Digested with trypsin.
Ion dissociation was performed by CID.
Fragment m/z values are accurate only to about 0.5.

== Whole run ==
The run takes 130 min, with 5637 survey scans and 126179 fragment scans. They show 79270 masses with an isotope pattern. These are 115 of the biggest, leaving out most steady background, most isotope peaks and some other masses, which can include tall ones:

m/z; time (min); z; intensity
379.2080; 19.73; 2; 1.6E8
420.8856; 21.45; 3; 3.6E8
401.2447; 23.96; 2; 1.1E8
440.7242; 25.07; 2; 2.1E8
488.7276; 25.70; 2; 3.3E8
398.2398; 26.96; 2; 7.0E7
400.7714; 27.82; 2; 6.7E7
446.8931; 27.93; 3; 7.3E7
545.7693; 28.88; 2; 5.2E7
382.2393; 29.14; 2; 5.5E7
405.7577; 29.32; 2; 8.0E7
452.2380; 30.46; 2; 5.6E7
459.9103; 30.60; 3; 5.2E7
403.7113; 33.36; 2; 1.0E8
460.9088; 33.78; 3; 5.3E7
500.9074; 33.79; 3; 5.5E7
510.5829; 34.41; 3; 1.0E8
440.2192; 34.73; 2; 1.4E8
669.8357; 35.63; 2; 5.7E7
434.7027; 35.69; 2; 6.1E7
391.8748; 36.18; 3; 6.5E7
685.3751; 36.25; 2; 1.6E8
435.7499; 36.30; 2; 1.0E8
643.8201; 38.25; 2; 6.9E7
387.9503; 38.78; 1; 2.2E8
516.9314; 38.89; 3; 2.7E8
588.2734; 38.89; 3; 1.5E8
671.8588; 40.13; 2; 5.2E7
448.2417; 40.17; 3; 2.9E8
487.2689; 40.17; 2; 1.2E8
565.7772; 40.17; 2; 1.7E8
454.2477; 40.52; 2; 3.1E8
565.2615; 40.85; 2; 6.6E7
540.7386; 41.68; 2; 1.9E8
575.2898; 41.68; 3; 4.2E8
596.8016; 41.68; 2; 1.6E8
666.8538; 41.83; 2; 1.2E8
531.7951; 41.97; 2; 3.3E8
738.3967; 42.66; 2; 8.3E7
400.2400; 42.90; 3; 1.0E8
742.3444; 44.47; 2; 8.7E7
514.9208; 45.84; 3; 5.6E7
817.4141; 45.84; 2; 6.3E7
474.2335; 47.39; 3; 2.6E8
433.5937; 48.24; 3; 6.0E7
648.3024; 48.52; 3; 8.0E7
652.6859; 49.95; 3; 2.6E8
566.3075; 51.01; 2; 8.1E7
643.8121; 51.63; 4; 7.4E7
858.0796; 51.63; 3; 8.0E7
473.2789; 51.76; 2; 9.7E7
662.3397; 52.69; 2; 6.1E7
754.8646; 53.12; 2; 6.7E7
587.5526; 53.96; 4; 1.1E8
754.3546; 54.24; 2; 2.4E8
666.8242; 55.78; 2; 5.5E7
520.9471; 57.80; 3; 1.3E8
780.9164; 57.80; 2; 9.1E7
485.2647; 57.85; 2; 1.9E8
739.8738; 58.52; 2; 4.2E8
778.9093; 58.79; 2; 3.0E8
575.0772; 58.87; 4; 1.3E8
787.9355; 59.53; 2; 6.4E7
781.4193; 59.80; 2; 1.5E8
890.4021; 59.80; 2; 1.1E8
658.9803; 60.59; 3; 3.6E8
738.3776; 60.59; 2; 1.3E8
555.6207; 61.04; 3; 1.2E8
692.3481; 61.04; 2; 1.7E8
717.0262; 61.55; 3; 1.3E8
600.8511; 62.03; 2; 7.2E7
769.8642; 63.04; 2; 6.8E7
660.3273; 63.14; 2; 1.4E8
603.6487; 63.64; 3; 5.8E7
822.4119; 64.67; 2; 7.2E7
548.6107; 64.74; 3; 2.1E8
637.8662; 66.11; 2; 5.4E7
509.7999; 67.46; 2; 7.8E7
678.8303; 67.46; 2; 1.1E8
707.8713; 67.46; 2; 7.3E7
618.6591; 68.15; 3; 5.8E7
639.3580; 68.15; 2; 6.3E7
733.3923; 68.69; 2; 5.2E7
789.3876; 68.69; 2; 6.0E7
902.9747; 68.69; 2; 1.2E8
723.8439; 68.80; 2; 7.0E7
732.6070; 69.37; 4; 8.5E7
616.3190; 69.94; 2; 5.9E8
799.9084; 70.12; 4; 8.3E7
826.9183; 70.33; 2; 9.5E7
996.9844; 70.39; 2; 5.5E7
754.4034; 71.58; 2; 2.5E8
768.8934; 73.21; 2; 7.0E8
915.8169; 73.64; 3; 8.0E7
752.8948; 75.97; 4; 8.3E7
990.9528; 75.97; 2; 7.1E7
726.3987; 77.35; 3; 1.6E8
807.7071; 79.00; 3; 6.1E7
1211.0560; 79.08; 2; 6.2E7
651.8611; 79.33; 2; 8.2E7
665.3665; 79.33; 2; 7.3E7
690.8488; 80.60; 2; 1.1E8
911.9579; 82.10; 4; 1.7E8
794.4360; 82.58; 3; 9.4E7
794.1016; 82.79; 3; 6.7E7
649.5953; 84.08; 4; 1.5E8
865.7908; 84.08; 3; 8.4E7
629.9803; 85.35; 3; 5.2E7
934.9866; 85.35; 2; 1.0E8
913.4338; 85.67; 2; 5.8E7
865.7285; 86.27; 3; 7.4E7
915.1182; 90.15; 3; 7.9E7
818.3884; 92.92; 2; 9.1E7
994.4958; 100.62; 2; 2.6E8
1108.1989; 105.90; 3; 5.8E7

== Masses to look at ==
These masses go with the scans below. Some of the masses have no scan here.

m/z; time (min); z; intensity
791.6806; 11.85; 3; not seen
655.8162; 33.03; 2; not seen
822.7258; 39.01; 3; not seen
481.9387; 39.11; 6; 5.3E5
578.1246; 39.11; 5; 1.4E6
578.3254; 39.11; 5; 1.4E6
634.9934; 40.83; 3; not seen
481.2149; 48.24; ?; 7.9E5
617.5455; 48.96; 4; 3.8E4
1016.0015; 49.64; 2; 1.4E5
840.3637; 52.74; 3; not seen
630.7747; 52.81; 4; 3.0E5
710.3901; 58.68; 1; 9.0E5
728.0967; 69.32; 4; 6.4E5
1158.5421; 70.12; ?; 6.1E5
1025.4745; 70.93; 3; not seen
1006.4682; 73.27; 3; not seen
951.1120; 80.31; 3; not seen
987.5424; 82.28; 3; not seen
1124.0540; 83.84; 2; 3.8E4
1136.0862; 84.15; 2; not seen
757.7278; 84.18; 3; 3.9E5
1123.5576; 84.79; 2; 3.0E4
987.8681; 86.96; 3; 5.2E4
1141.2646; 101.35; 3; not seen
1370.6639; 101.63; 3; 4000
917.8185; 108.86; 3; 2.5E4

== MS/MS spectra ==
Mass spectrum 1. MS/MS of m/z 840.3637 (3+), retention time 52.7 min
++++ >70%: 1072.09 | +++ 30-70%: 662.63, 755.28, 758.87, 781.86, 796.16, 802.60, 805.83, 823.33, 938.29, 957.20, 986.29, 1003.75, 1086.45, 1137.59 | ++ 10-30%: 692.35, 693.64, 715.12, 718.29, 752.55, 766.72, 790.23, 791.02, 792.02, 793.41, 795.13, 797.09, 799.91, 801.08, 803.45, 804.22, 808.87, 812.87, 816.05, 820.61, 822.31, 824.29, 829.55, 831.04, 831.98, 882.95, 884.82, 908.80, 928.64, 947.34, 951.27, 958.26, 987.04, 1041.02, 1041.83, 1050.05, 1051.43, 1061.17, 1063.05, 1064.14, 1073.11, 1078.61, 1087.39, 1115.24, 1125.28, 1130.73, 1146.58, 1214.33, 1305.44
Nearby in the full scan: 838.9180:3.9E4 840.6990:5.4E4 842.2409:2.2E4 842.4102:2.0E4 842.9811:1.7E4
Likeliest peptide: NMMHIQSDNAYKEDYNTWMK
Match probability: 90%
Ions assigned:
y8	1086.45
y9 +K	1214.33
y14++	882.95
y16++ +IQ	1003.75
y17++ +H	1072.09
y18++ +M	1137.59
y18+++	758.87
y19+++ +M	802.60
b6	755.28
b11	1305.44
y12++ or b13++	781.86
y7 or b8	957.20
y8 isotope	1087.39

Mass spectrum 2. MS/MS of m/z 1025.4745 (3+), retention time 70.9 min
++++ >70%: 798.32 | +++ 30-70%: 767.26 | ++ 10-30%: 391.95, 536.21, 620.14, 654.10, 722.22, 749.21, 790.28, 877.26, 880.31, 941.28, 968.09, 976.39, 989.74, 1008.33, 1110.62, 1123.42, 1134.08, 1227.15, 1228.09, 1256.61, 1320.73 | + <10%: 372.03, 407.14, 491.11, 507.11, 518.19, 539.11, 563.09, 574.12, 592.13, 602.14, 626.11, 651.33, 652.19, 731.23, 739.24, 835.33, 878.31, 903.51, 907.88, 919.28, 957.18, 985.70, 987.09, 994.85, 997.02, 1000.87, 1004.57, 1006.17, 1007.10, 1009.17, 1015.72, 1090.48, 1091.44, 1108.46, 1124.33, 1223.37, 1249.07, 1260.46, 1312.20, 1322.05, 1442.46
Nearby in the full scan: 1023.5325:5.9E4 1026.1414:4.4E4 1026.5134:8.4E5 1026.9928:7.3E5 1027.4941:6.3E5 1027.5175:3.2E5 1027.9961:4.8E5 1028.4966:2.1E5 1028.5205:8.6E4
Likeliest peptide: LKEAQNTC(cam)AMLTTFNEVDMSNIQEMR
Match probability: 90%
Ions assigned:
y4	563.09
y6 +NI	790.28
y7 +S	877.26
y8 +M	1008.33
y9 +D	1123.42
y15++	907.88
b10++	574.12
b11 +L	1260.46
b17++	976.39
b22++	1256.61
b23++ +Q	1320.73
b7-H2O	767.26
b19-H2O++	1090.48
b20-H2O++	1134.08
y13-NH3++ or y13-H2O++	798.32
y7 isotope	878.31
y8 isotope	1009.17
y9 isotope	1124.33

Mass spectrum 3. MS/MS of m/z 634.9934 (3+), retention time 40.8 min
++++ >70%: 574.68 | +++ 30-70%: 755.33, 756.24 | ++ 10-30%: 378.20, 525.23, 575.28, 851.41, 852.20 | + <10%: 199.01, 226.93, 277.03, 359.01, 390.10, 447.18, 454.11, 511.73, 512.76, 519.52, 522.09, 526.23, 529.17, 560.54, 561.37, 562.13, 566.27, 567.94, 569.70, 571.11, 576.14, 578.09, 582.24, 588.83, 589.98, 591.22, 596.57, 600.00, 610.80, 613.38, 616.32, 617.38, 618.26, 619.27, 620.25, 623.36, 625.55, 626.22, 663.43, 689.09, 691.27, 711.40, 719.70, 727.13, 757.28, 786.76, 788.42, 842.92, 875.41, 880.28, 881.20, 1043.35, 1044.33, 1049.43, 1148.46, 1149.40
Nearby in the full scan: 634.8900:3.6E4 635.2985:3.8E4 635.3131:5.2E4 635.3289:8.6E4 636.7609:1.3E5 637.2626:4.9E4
Likeliest peptide: N(deam)SARPEAPGPAVPEPASVR
Match probability: 75%
Close rivals: another sequence or form [25%]
Ions assigned:
y5	529.17
y7 +PE	755.33
y7++	378.20
y10++ +PAV	511.73
y12++ +PG	588.83
y17++	851.41
b11	1049.43
b11++	525.23
b12 +V	1148.46
b12++	574.68
b13++ +P	623.36
y7 isotope	756.24
b12 isotope	1149.40

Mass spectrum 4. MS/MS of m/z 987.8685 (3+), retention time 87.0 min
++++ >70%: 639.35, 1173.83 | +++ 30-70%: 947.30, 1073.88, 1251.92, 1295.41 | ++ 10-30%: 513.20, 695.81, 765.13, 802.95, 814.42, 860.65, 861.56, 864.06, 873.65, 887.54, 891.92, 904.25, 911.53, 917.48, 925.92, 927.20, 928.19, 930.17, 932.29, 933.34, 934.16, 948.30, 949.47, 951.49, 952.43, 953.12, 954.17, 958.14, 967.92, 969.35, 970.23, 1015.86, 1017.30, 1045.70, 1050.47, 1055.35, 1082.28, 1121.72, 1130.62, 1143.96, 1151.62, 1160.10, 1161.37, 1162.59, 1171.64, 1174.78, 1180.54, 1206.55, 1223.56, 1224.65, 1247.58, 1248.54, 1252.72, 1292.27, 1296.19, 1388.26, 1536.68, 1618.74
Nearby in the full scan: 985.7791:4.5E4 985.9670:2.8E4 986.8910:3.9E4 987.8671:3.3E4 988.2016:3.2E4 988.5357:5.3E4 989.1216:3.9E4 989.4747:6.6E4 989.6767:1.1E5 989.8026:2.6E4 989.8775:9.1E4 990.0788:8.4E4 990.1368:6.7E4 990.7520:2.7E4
Likeliest peptide: EGN(deam)ASGVSLLEALDTILPPTRPTDKPLR
Match probability: 60%
Close rivals: EGNASGVSLLEALDTILPPTRPTDKPLR selected as M+1 [5%]; another sequence or form [35%]
The 1 Da shift has two readings: isotope or deamidation.
Ions assigned (top candidate):
y4	513.20
y10	1180.54
y11++ +P	639.35
y14++ +TIL	802.95
y15++ +D	860.65
y16++ +L	917.48
y17++ +A	952.43
y18++ +E	1017.30
y19++ +L	1073.88
y20++ +L	1130.62
y21++ +S	1173.83
y22++ +V	1223.56
y23++ +G	1251.92
y24++ +S	1295.41
y24+++	864.06
y26++ +N(deam)A	1388.26
b10-H2O	911.53
b13-H2O	1224.65

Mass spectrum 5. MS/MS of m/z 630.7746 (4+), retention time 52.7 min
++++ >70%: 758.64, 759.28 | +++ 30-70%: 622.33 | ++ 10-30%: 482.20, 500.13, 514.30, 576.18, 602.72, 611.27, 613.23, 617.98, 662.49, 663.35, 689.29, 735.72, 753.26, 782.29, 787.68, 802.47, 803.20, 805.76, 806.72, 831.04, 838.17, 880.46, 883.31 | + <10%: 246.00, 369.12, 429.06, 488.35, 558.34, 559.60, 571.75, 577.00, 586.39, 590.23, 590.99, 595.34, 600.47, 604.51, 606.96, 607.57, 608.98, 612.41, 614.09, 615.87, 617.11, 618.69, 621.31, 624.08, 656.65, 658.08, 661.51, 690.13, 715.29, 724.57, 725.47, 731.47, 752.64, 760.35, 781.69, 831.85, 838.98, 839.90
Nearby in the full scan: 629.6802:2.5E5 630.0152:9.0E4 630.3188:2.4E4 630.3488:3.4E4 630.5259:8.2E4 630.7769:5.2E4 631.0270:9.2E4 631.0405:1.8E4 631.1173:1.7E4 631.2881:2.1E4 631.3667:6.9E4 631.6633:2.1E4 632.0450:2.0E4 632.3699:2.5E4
Likeliest peptide: NMMHIQSDNAYKEDYNTWMK selected as M+1
Match probability: 75%
Close rivals: NMMHIQSDNAYKEDYN(deam)TWMK [5%]; NMMHIQSDN(deam)AYKEDYNTWMK [5%]; another sequence or form [15%]
Ions assigned (top candidate):
y10++	689.29
y14++	883.31
y17+++ +HIQ	715.29
y18+++ +M	758.64
b2 +NM	246.00
b4 +MH	514.30
b10++	571.75
b13++ or y12++	781.69

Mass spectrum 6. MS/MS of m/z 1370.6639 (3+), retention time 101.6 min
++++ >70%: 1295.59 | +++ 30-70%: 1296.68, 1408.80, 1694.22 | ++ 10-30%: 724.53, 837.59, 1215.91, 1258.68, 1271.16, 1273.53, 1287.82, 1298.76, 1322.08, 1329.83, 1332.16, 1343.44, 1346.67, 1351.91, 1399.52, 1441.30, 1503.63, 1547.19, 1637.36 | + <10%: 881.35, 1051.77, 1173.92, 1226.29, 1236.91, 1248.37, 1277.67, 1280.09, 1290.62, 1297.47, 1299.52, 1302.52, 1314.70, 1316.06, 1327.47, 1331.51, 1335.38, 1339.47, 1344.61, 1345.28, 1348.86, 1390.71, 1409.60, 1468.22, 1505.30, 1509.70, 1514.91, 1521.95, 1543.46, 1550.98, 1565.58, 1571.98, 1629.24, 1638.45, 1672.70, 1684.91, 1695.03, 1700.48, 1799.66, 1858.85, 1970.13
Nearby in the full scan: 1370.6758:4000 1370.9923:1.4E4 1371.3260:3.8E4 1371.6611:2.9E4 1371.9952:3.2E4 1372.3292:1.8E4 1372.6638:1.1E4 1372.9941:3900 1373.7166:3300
Likeliest peptide: none found

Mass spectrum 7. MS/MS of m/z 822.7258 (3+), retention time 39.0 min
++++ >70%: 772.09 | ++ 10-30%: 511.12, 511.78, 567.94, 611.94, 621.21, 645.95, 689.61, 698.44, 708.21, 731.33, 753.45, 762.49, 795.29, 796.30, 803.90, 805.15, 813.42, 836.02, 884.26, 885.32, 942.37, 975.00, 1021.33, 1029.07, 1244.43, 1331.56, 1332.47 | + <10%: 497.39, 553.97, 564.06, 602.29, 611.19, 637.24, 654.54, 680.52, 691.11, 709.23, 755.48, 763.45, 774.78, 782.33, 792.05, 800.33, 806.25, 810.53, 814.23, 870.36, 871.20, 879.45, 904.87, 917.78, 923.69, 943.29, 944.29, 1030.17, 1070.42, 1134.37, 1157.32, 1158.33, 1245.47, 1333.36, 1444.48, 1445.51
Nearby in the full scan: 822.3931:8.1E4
Likeliest peptide: RLLEGEDAHLSSSQFSSGSQSSR selected as M+1
Match probability: 90%
Ions assigned:
y5	564.06
y6 +G	621.21
y7 +S	708.21
y8 +S	795.29
y9 +F	942.37
y10 +Q	1070.42
y11 +S	1157.32
y12 +S	1244.43
y13 +S	1331.56
y14 +L	1444.48
b7	813.42
b9 +AH	1021.33
b9++	511.12
b10++ +L	567.94
b11++ +S	611.19
b14++ +SSQ	762.49
b15++ +F	836.02
b16++ +S	879.45
y15-H2O++	782.33
b11-H2O++	602.29
b14-H2O++	753.45
b16-H2O++	870.36
b12-H2O++ or y19-H2O+++	645.95
b13++ or b6	698.44
y17++ or b8	884.26
y7 isotope	709.23
b7 isotope	814.23
y9 isotope	943.29
y11 isotope	1158.33
y12 isotope	1245.47
y13 isotope	1332.47
y14 isotope	1445.51

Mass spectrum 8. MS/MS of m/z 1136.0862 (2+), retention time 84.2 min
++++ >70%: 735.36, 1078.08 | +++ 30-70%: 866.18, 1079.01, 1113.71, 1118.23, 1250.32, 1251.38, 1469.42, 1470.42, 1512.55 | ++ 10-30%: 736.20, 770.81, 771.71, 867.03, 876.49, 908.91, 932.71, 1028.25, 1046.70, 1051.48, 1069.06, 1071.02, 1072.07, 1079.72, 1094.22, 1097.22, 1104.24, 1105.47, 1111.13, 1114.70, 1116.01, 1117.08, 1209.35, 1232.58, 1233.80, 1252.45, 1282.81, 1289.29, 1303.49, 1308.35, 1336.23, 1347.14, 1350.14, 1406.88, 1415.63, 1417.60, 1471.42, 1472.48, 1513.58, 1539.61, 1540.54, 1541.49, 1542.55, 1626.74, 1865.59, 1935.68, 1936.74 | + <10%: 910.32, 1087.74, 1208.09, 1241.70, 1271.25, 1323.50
Likeliest peptide: unknown

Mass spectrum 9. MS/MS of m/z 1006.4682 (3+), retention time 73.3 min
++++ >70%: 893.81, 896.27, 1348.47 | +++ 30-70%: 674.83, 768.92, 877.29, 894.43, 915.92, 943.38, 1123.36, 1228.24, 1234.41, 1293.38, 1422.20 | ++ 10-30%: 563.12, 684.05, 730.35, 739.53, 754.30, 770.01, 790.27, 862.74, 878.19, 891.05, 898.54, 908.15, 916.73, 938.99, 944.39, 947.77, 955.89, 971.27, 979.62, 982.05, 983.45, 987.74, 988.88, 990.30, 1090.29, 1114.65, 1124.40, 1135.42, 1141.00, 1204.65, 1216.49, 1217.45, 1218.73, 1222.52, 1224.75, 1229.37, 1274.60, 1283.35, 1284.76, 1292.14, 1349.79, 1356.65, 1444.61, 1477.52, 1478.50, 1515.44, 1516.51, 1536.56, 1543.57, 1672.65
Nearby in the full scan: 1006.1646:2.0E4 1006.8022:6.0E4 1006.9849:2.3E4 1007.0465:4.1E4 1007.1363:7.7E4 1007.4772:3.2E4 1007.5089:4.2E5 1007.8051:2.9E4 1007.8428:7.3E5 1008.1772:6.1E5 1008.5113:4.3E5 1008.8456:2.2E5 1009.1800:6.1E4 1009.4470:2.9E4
Compared with scan 2, the neutral mass is about 57.02 Da lighter. The peaks in common include scan 2's y4, y6, y7, y9 and y15++. Shifted by that mass, divided by the ion's charge: that scan's b17++ to 947.77, b22++ to 1228.24, b23++ to 1292.14.
Likeliest peptide: LKEAQNTCAMLTTFNEVDMSNIQEMR
Match probability: 90%
Ions assigned:
y4	563.12
y6 +NI	790.27
y7 +S	877.29
y9 +DM	1123.36
y10 +V	1222.52
y15++	908.15
y21++	1224.75
b10	1090.29
b16++	898.54
b17++ +V	947.77
b20++ +DMS	1114.65
b22++ +NI	1228.24
b23++ +Q	1292.14
b24++ +E	1356.65
b25++ +M	1422.20
y8-H2O	990.30
b17-H2O++	938.99
y7 isotope	878.19
y9 isotope	1124.40

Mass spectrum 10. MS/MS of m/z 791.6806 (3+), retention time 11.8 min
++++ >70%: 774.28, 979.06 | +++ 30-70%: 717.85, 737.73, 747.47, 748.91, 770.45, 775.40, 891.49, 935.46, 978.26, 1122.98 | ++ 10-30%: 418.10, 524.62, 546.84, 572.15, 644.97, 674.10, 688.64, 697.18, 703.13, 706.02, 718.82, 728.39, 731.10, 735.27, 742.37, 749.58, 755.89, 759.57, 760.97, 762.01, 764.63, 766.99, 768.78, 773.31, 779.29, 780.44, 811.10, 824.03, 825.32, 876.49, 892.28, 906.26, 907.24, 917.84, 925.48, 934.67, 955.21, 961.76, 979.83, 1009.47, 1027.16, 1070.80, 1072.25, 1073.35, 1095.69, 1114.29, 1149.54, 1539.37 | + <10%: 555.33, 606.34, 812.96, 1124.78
Likeliest peptide: SGSGQSSGYSQHGSGSSHSSGYRK selected as M+1
Match probability: 40%
Close rivals: another sequence or form [60%]
Ions assigned:
y6	697.18
y14++	737.73
y17++ +GYS	891.49
y19++ +SS	978.26
b20++	925.48
b11-NH3	1009.47
b17-H2O++	760.97
y13++ or b15-H2O++	674.10

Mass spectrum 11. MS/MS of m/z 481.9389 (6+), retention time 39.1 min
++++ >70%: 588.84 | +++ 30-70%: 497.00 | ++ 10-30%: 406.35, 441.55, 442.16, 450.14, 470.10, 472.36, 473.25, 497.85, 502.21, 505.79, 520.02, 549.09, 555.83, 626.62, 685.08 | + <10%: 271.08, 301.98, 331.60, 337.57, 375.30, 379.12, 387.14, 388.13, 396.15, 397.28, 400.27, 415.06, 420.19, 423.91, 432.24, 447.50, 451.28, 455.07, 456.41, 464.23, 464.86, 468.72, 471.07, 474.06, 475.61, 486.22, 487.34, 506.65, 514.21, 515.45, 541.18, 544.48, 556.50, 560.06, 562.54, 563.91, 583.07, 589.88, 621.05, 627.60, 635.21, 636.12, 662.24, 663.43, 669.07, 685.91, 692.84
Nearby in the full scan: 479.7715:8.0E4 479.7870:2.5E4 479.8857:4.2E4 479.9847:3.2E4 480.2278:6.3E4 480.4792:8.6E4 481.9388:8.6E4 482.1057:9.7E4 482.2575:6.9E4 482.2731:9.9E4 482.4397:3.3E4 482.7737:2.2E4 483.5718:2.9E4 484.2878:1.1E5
Likeliest peptide: RPASEPHVVPQAVKPAVIQAPSETHIK
Match probability: 95%
Ions assigned:
y7++	406.35
y9++ +QA	505.79
b5	541.18
b13++	685.08
b16+++ +KPA	555.83
b17+++ +V	588.84
b18+++ or b12-H2O++	626.62

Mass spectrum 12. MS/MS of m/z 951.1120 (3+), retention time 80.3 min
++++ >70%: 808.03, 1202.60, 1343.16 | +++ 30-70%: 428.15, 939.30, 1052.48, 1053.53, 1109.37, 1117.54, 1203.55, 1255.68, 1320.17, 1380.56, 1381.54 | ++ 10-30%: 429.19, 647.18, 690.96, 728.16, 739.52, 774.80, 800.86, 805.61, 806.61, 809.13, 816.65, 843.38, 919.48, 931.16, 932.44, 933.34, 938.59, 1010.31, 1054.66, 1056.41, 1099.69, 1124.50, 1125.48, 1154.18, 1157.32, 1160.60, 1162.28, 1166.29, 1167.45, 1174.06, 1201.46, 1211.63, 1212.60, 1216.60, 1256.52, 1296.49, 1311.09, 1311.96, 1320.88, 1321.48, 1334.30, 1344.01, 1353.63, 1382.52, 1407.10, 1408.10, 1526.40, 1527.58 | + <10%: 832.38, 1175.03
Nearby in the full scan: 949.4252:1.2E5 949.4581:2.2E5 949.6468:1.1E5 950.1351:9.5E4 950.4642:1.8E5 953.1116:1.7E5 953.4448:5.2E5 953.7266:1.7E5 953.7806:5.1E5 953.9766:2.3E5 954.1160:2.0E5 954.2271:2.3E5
Likeliest peptide: unassigned

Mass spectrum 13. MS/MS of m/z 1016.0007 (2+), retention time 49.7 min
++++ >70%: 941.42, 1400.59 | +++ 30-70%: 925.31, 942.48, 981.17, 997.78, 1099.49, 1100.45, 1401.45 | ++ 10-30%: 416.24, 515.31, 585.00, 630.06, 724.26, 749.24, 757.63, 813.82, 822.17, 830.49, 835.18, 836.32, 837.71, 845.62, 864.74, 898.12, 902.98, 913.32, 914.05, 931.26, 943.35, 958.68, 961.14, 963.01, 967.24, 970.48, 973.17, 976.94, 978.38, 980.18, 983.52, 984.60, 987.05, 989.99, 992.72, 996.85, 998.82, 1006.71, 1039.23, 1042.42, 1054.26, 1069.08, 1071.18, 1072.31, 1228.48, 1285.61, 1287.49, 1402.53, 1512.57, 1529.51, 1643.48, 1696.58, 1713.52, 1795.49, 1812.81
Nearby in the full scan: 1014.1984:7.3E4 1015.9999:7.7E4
Likeliest peptide: VSAENEN(deam)GEGTPSEIVVVAK selected as M+1
Match probability: 90%
Ions assigned:
y4	416.24
y5 +V	515.31
y9	941.42
y10 +T	1042.42
y11 +G	1099.49
y12 +E	1228.48
y13 +G	1285.61
y14 +N(deam)	1400.59
y15 +E	1529.51
b6	630.06
b9 +N(deam)GE	931.26
b17	1713.52
b18 +V	1812.81
y15-NH3	1512.57
b17-NH3	1696.58
b9-H2O or y18-H2O++	913.32
y9 isotope	942.48
y11 isotope	1100.45
y14 isotope	1401.45

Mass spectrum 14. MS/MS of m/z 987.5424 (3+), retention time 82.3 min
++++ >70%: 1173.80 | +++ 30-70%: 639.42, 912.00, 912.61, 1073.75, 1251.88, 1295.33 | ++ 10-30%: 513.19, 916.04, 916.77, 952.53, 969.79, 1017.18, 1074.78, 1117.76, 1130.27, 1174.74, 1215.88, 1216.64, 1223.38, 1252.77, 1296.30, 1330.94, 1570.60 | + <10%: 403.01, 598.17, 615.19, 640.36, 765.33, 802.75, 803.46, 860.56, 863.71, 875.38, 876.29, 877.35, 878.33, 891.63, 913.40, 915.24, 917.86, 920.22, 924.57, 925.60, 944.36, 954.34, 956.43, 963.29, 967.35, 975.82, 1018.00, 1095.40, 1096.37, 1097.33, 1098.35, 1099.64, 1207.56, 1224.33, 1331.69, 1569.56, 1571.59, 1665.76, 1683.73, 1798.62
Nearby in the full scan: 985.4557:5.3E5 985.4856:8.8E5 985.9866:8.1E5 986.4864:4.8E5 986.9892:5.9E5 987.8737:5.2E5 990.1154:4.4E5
Likeliest peptide: EGNASGVSLLEALDTILPPTRPTDKPLR
Match probability: 99%
Ions assigned:
y4	513.19
y11++	639.42
y14++ +TIL	802.75
y15++ +D	860.56
y17++ +AL	952.53
y18++ +E	1017.18
y19++ +L	1073.75
y20++ +L	1130.27
y21++ +S	1173.80
y22++ +V	1223.38
y23++ +G	1251.88
y24++ +S	1295.33
y25++ +A	1330.94
y26+++ +N	925.60
b7	615.19
b16	1570.60
b17 +L	1683.73
b7-NH3	598.17
b24-H2O++	1215.88
b16 isotope	1571.59

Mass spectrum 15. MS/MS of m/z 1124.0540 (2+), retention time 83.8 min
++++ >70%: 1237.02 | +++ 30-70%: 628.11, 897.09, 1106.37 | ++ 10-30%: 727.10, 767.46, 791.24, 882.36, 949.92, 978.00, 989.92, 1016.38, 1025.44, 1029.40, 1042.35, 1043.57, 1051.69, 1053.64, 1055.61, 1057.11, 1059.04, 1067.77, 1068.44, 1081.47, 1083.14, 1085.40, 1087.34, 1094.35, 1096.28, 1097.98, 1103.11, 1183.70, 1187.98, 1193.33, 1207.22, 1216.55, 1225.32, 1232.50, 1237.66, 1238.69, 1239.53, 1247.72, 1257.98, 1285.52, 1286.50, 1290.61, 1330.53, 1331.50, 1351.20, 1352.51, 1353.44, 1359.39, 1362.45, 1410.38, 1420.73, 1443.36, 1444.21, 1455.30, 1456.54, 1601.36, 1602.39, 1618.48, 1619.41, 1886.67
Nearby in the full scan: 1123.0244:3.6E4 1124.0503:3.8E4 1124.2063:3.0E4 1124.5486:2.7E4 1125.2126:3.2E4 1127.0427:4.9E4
Likeliest peptide: DFSPEDIIVTTFN(deam)NHIEVR
Match probability: 55%
Close rivals: DFSPEDIIVTTFNN(deam)HIEVR [5%]; another sequence or form [40%]
Positional isomers that this scan does not fully resolve.
Ions assigned (top candidate):
y6	767.46
y7 +N(deam)	882.36
y8 +F	1029.40
y11 +VTT	1330.53
b9	1016.38

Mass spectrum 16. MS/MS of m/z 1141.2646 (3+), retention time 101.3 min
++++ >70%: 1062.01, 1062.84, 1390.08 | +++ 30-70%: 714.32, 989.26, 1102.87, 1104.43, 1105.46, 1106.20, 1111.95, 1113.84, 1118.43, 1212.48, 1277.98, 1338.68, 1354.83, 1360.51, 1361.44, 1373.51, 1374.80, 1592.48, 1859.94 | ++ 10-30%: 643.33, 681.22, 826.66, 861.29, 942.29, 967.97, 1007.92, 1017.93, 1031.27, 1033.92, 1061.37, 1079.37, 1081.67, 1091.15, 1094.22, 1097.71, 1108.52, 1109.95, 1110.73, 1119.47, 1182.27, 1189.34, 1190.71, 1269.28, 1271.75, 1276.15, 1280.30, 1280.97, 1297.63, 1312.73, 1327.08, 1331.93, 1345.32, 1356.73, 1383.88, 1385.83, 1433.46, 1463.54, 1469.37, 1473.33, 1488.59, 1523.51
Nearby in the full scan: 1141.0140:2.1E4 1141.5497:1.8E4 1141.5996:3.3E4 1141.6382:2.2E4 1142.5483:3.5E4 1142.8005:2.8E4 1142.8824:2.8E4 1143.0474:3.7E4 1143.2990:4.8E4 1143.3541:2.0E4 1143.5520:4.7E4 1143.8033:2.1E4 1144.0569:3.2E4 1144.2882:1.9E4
Likeliest peptide: VWNPAFDVTPHELITGGIITELGVFAPEELR selected as M+1
Match probability: 40%
Close rivals: VWN(deam)PAFDVTPHELITGGIITELGVFAPEELR [20%]; another sequence or form [40%]
The 1 Da shift has two readings: isotope or deamidation.
Ions assigned (top candidate):
y5	643.33
y6 +A	714.32
y12	1360.51
y20++	1079.37
y28+++	1007.92
b19++	1031.27
b20++ +T	1081.67
b24++	1280.97
b26++ +FA	1390.08
b13-H2O	1488.59
b24-H2O++	1271.75
y7 or b15++	861.29
y12 isotope	1361.44

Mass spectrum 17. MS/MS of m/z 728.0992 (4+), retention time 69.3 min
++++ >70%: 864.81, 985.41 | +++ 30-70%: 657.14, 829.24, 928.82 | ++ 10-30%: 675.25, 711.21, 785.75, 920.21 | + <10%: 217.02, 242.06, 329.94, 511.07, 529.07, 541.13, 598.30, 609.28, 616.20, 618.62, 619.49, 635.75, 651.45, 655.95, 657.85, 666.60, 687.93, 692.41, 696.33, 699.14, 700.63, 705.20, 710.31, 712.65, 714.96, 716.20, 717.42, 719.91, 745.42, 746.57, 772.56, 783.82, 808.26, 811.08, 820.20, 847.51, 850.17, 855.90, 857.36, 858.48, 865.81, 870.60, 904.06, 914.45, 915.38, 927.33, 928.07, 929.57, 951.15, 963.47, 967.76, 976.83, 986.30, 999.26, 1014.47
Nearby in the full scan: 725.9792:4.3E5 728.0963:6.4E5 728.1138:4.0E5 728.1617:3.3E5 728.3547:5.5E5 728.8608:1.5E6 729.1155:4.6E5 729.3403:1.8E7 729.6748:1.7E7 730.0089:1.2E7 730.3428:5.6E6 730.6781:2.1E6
Likeliest peptide: VVPDREEGSGGGGGVDEDGSLGSRAEPAPR
Match probability: 40%
Close rivals: another sequence or form [60%]
Ions assigned:
y13++	657.14
b6	696.33
b20++	928.82
b21++ +L	985.41
b20-H2O++	920.21

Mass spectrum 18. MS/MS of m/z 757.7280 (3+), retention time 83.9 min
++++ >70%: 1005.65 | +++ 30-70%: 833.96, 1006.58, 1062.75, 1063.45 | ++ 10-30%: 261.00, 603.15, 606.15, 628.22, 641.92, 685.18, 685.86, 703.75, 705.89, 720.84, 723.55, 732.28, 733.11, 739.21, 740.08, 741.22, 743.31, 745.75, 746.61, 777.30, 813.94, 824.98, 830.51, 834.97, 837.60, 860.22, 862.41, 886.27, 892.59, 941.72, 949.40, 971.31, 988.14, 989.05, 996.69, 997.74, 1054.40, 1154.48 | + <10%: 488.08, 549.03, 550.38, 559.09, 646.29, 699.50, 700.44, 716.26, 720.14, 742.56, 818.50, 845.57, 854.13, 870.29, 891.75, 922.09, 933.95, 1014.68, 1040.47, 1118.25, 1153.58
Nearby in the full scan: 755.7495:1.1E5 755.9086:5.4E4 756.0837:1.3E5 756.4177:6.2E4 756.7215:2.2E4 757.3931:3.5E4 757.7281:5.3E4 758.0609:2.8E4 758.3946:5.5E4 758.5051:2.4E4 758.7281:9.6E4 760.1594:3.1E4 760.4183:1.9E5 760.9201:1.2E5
Likeliest peptide: KTPMGIILDALEQQEDNINK selected as M+1
Match probability: 90%
Ions assigned:
y2 +NK	261.00
y4 +NI	488.08
y5 +D	603.15
y6 +E	732.28
y7 +Q	860.22
y8 +Q	988.14
b6	628.22
b10	1040.47
b11 +L	1153.58
b12++ +E	641.92
b13++ +Q	705.89
b15++ +QE	833.96
b16++ +D	891.75
b18++ +NI	1005.65
b19++ +N	1062.75
y8-NH3	971.31
y6 isotope	733.11
y8 isotope	989.05

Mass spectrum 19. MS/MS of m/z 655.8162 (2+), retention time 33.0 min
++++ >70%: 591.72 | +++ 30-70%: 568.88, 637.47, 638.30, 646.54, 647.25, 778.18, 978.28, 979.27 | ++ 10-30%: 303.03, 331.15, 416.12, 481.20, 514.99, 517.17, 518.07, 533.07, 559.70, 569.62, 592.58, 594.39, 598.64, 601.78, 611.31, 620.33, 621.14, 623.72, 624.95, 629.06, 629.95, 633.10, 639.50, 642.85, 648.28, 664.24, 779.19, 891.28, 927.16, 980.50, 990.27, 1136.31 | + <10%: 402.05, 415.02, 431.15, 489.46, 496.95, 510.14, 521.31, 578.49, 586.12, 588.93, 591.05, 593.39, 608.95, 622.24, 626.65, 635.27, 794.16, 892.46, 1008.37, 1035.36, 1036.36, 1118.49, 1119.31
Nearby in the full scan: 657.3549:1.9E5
Likeliest peptide: ACTGSLNM(ox)TLQR
Match probability: 99%
Ions assigned:
y2 +QR	303.03
y3 +L	416.12
y4 +T	517.17
y5 +M(ox)	664.24
y6 +N	778.18
y7 +L	891.28
y8 +S	978.28
y8++	489.46
y9 +G	1035.36
y10++ +T	568.88
y11++ +C	620.33
b6	533.07
b8 +NM(ox)	794.16
b10 +TL	1008.37
b5-H2O	402.05
b6-H2O	514.99
b7-H2O	629.06
b10-H2O	990.27
b11-H2O or y10-H2O	1118.49
b11 or y10	1136.31
precursor-H2O++	646.54
y6 isotope	779.19
y7 isotope	892.46

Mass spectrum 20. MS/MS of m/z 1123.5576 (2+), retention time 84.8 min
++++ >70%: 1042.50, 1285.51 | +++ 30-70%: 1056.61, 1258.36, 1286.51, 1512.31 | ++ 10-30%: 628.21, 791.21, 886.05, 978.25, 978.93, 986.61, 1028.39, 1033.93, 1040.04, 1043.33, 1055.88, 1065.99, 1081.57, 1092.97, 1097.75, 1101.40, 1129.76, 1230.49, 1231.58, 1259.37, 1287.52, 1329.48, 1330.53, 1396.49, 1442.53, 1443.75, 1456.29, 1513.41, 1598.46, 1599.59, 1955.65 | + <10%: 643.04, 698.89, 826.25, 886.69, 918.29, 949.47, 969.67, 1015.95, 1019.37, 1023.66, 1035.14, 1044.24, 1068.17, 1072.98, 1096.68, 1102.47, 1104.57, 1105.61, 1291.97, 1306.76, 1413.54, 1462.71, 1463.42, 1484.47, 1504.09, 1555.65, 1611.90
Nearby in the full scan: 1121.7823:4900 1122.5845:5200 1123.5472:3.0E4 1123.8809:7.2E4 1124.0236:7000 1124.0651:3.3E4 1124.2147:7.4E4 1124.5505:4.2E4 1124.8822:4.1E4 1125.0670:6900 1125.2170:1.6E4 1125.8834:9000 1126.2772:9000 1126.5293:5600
Likeliest peptide: DFSPEDIIVTTFNNHIEVR
Match probability: 99%
Ions assigned:
y8	1028.39
y10 +TT	1230.49
y11 +V	1329.48
y12 +I	1442.53
y13 +I	1555.65
y18++	1065.99
b13-NH3	1462.71
b17-NH3	1955.65
y10 isotope	1231.58
y11 isotope	1330.53

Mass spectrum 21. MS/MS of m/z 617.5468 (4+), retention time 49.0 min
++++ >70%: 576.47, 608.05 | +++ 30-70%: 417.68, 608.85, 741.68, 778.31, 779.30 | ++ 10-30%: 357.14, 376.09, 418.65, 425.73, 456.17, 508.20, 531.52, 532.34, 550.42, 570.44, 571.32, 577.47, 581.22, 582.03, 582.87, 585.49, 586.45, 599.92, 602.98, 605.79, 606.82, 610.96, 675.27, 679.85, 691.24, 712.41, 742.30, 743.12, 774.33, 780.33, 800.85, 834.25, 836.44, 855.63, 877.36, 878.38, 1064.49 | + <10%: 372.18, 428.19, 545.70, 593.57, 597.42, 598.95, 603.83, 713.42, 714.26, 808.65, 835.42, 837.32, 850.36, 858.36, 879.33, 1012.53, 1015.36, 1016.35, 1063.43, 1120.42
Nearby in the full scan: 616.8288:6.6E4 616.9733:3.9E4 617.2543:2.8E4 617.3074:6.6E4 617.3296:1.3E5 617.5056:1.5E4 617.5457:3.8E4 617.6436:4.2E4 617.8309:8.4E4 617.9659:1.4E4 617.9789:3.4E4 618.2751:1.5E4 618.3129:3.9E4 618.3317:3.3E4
Likeliest peptide: no peptide assigned

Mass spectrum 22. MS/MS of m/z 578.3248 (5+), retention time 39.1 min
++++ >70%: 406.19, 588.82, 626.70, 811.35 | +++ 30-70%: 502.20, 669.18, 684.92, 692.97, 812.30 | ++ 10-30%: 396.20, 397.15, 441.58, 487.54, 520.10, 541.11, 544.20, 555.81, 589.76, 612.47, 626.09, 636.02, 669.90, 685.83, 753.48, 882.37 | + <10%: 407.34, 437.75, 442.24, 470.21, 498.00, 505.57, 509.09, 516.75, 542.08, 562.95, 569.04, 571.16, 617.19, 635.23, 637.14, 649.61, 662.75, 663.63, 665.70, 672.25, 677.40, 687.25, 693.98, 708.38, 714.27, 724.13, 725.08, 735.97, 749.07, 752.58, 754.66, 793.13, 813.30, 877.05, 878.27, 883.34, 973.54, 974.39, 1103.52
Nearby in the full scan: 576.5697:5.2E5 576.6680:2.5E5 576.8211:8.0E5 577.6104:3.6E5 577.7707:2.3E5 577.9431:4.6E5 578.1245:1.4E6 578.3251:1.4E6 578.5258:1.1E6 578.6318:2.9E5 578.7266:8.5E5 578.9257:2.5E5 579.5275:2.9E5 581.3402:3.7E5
Likeliest peptide: RPASEPHVVPQAVKPAVIQAPSETHIK selected as M+1
Match probability: 85%
Close rivals: another sequence or form [15%]
Ions assigned:
y3 +HIK	397.15
y6 +SET	714.27
y7 +P	811.35
y7++	406.19
y8 +A	882.37
y8++	441.58
b5	541.11
b8++ +PHV	437.75
b9 +V	973.54
b9++	487.54
b13++	684.92
b14++ +K	749.07
b16+++ +PA	555.81
b17+++ +V	588.82
b19+++ +IQ	669.18
b20+++ +A	692.97
b5 isotope	542.08
y7 isotope	812.30
y8 isotope	883.34

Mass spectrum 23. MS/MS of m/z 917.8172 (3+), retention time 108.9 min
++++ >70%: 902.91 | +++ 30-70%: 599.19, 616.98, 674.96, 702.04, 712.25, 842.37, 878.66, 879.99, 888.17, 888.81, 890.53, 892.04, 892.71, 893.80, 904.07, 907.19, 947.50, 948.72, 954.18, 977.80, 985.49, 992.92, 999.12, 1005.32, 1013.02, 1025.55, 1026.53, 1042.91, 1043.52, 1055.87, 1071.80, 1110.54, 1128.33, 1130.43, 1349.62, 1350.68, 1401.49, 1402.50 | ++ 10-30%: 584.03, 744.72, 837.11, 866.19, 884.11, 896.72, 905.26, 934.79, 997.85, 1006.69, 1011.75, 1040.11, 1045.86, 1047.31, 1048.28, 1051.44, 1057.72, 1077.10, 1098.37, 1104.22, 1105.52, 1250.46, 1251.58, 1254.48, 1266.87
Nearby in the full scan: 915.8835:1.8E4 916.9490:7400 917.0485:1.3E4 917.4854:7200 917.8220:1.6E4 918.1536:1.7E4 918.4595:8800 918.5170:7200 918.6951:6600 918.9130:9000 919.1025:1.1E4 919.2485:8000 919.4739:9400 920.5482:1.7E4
Likeliest peptide: unassigned

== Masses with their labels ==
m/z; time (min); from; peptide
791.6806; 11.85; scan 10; SGSGQSSGYSQHGSGSSHSSGYRK selected as M+1 (only a guess)
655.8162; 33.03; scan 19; ACTGSLNM(ox)TLQR
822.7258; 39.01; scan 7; RLLEGEDAHLSSSQFSSGSQSSR selected as M+1
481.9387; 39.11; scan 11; RPASEPHVVPQAVKPAVIQAPSETHIK
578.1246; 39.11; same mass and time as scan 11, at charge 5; RPASEPHVVPQAVKPAVIQAPSETHIK
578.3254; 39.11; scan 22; RPASEPHVVPQAVKPAVIQAPSETHIK selected as M+1
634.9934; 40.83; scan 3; N(deam)SARPEAPGPAVPEPASVR (uncertain)
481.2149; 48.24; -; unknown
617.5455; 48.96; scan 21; unknown
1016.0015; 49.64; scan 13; VSAENEN(deam)GEGTPSEIVVVAK selected as M+1
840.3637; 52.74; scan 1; NMMHIQSDNAYKEDYNTWMK
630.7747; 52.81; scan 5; NMMHIQSDNAYKEDYNTWMK selected as M+1 (modification uncertain)
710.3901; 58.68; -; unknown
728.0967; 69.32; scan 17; VVPDREEGSGGGGGVDEDGSLGSRAEPAPR (only a guess)
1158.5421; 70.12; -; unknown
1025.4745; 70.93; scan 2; LKEAQNTC(cam)AMLTTFNEVDMSNIQEMR
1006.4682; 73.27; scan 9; LKEAQNTCAMLTTFNEVDMSNIQEMR
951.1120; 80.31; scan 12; unknown
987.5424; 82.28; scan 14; EGNASGVSLLEALDTILPPTRPTDKPLR
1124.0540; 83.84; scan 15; DFSPEDIIVTTFN(deam)NHIEVR (uncertain)
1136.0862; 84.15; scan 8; unknown
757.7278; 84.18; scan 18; KTPMGIILDALEQQEDNINK selected as M+1
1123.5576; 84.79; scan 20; DFSPEDIIVTTFNNHIEVR
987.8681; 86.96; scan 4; EGN(deam)ASGVSLLEALDTILPPTRPTDKPLR (uncertain)
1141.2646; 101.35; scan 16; VWNPAFDVTPHELITGGIITELGVFAPEELR selected as M+1 (only a guess)
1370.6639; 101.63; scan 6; unknown
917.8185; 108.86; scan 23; unknown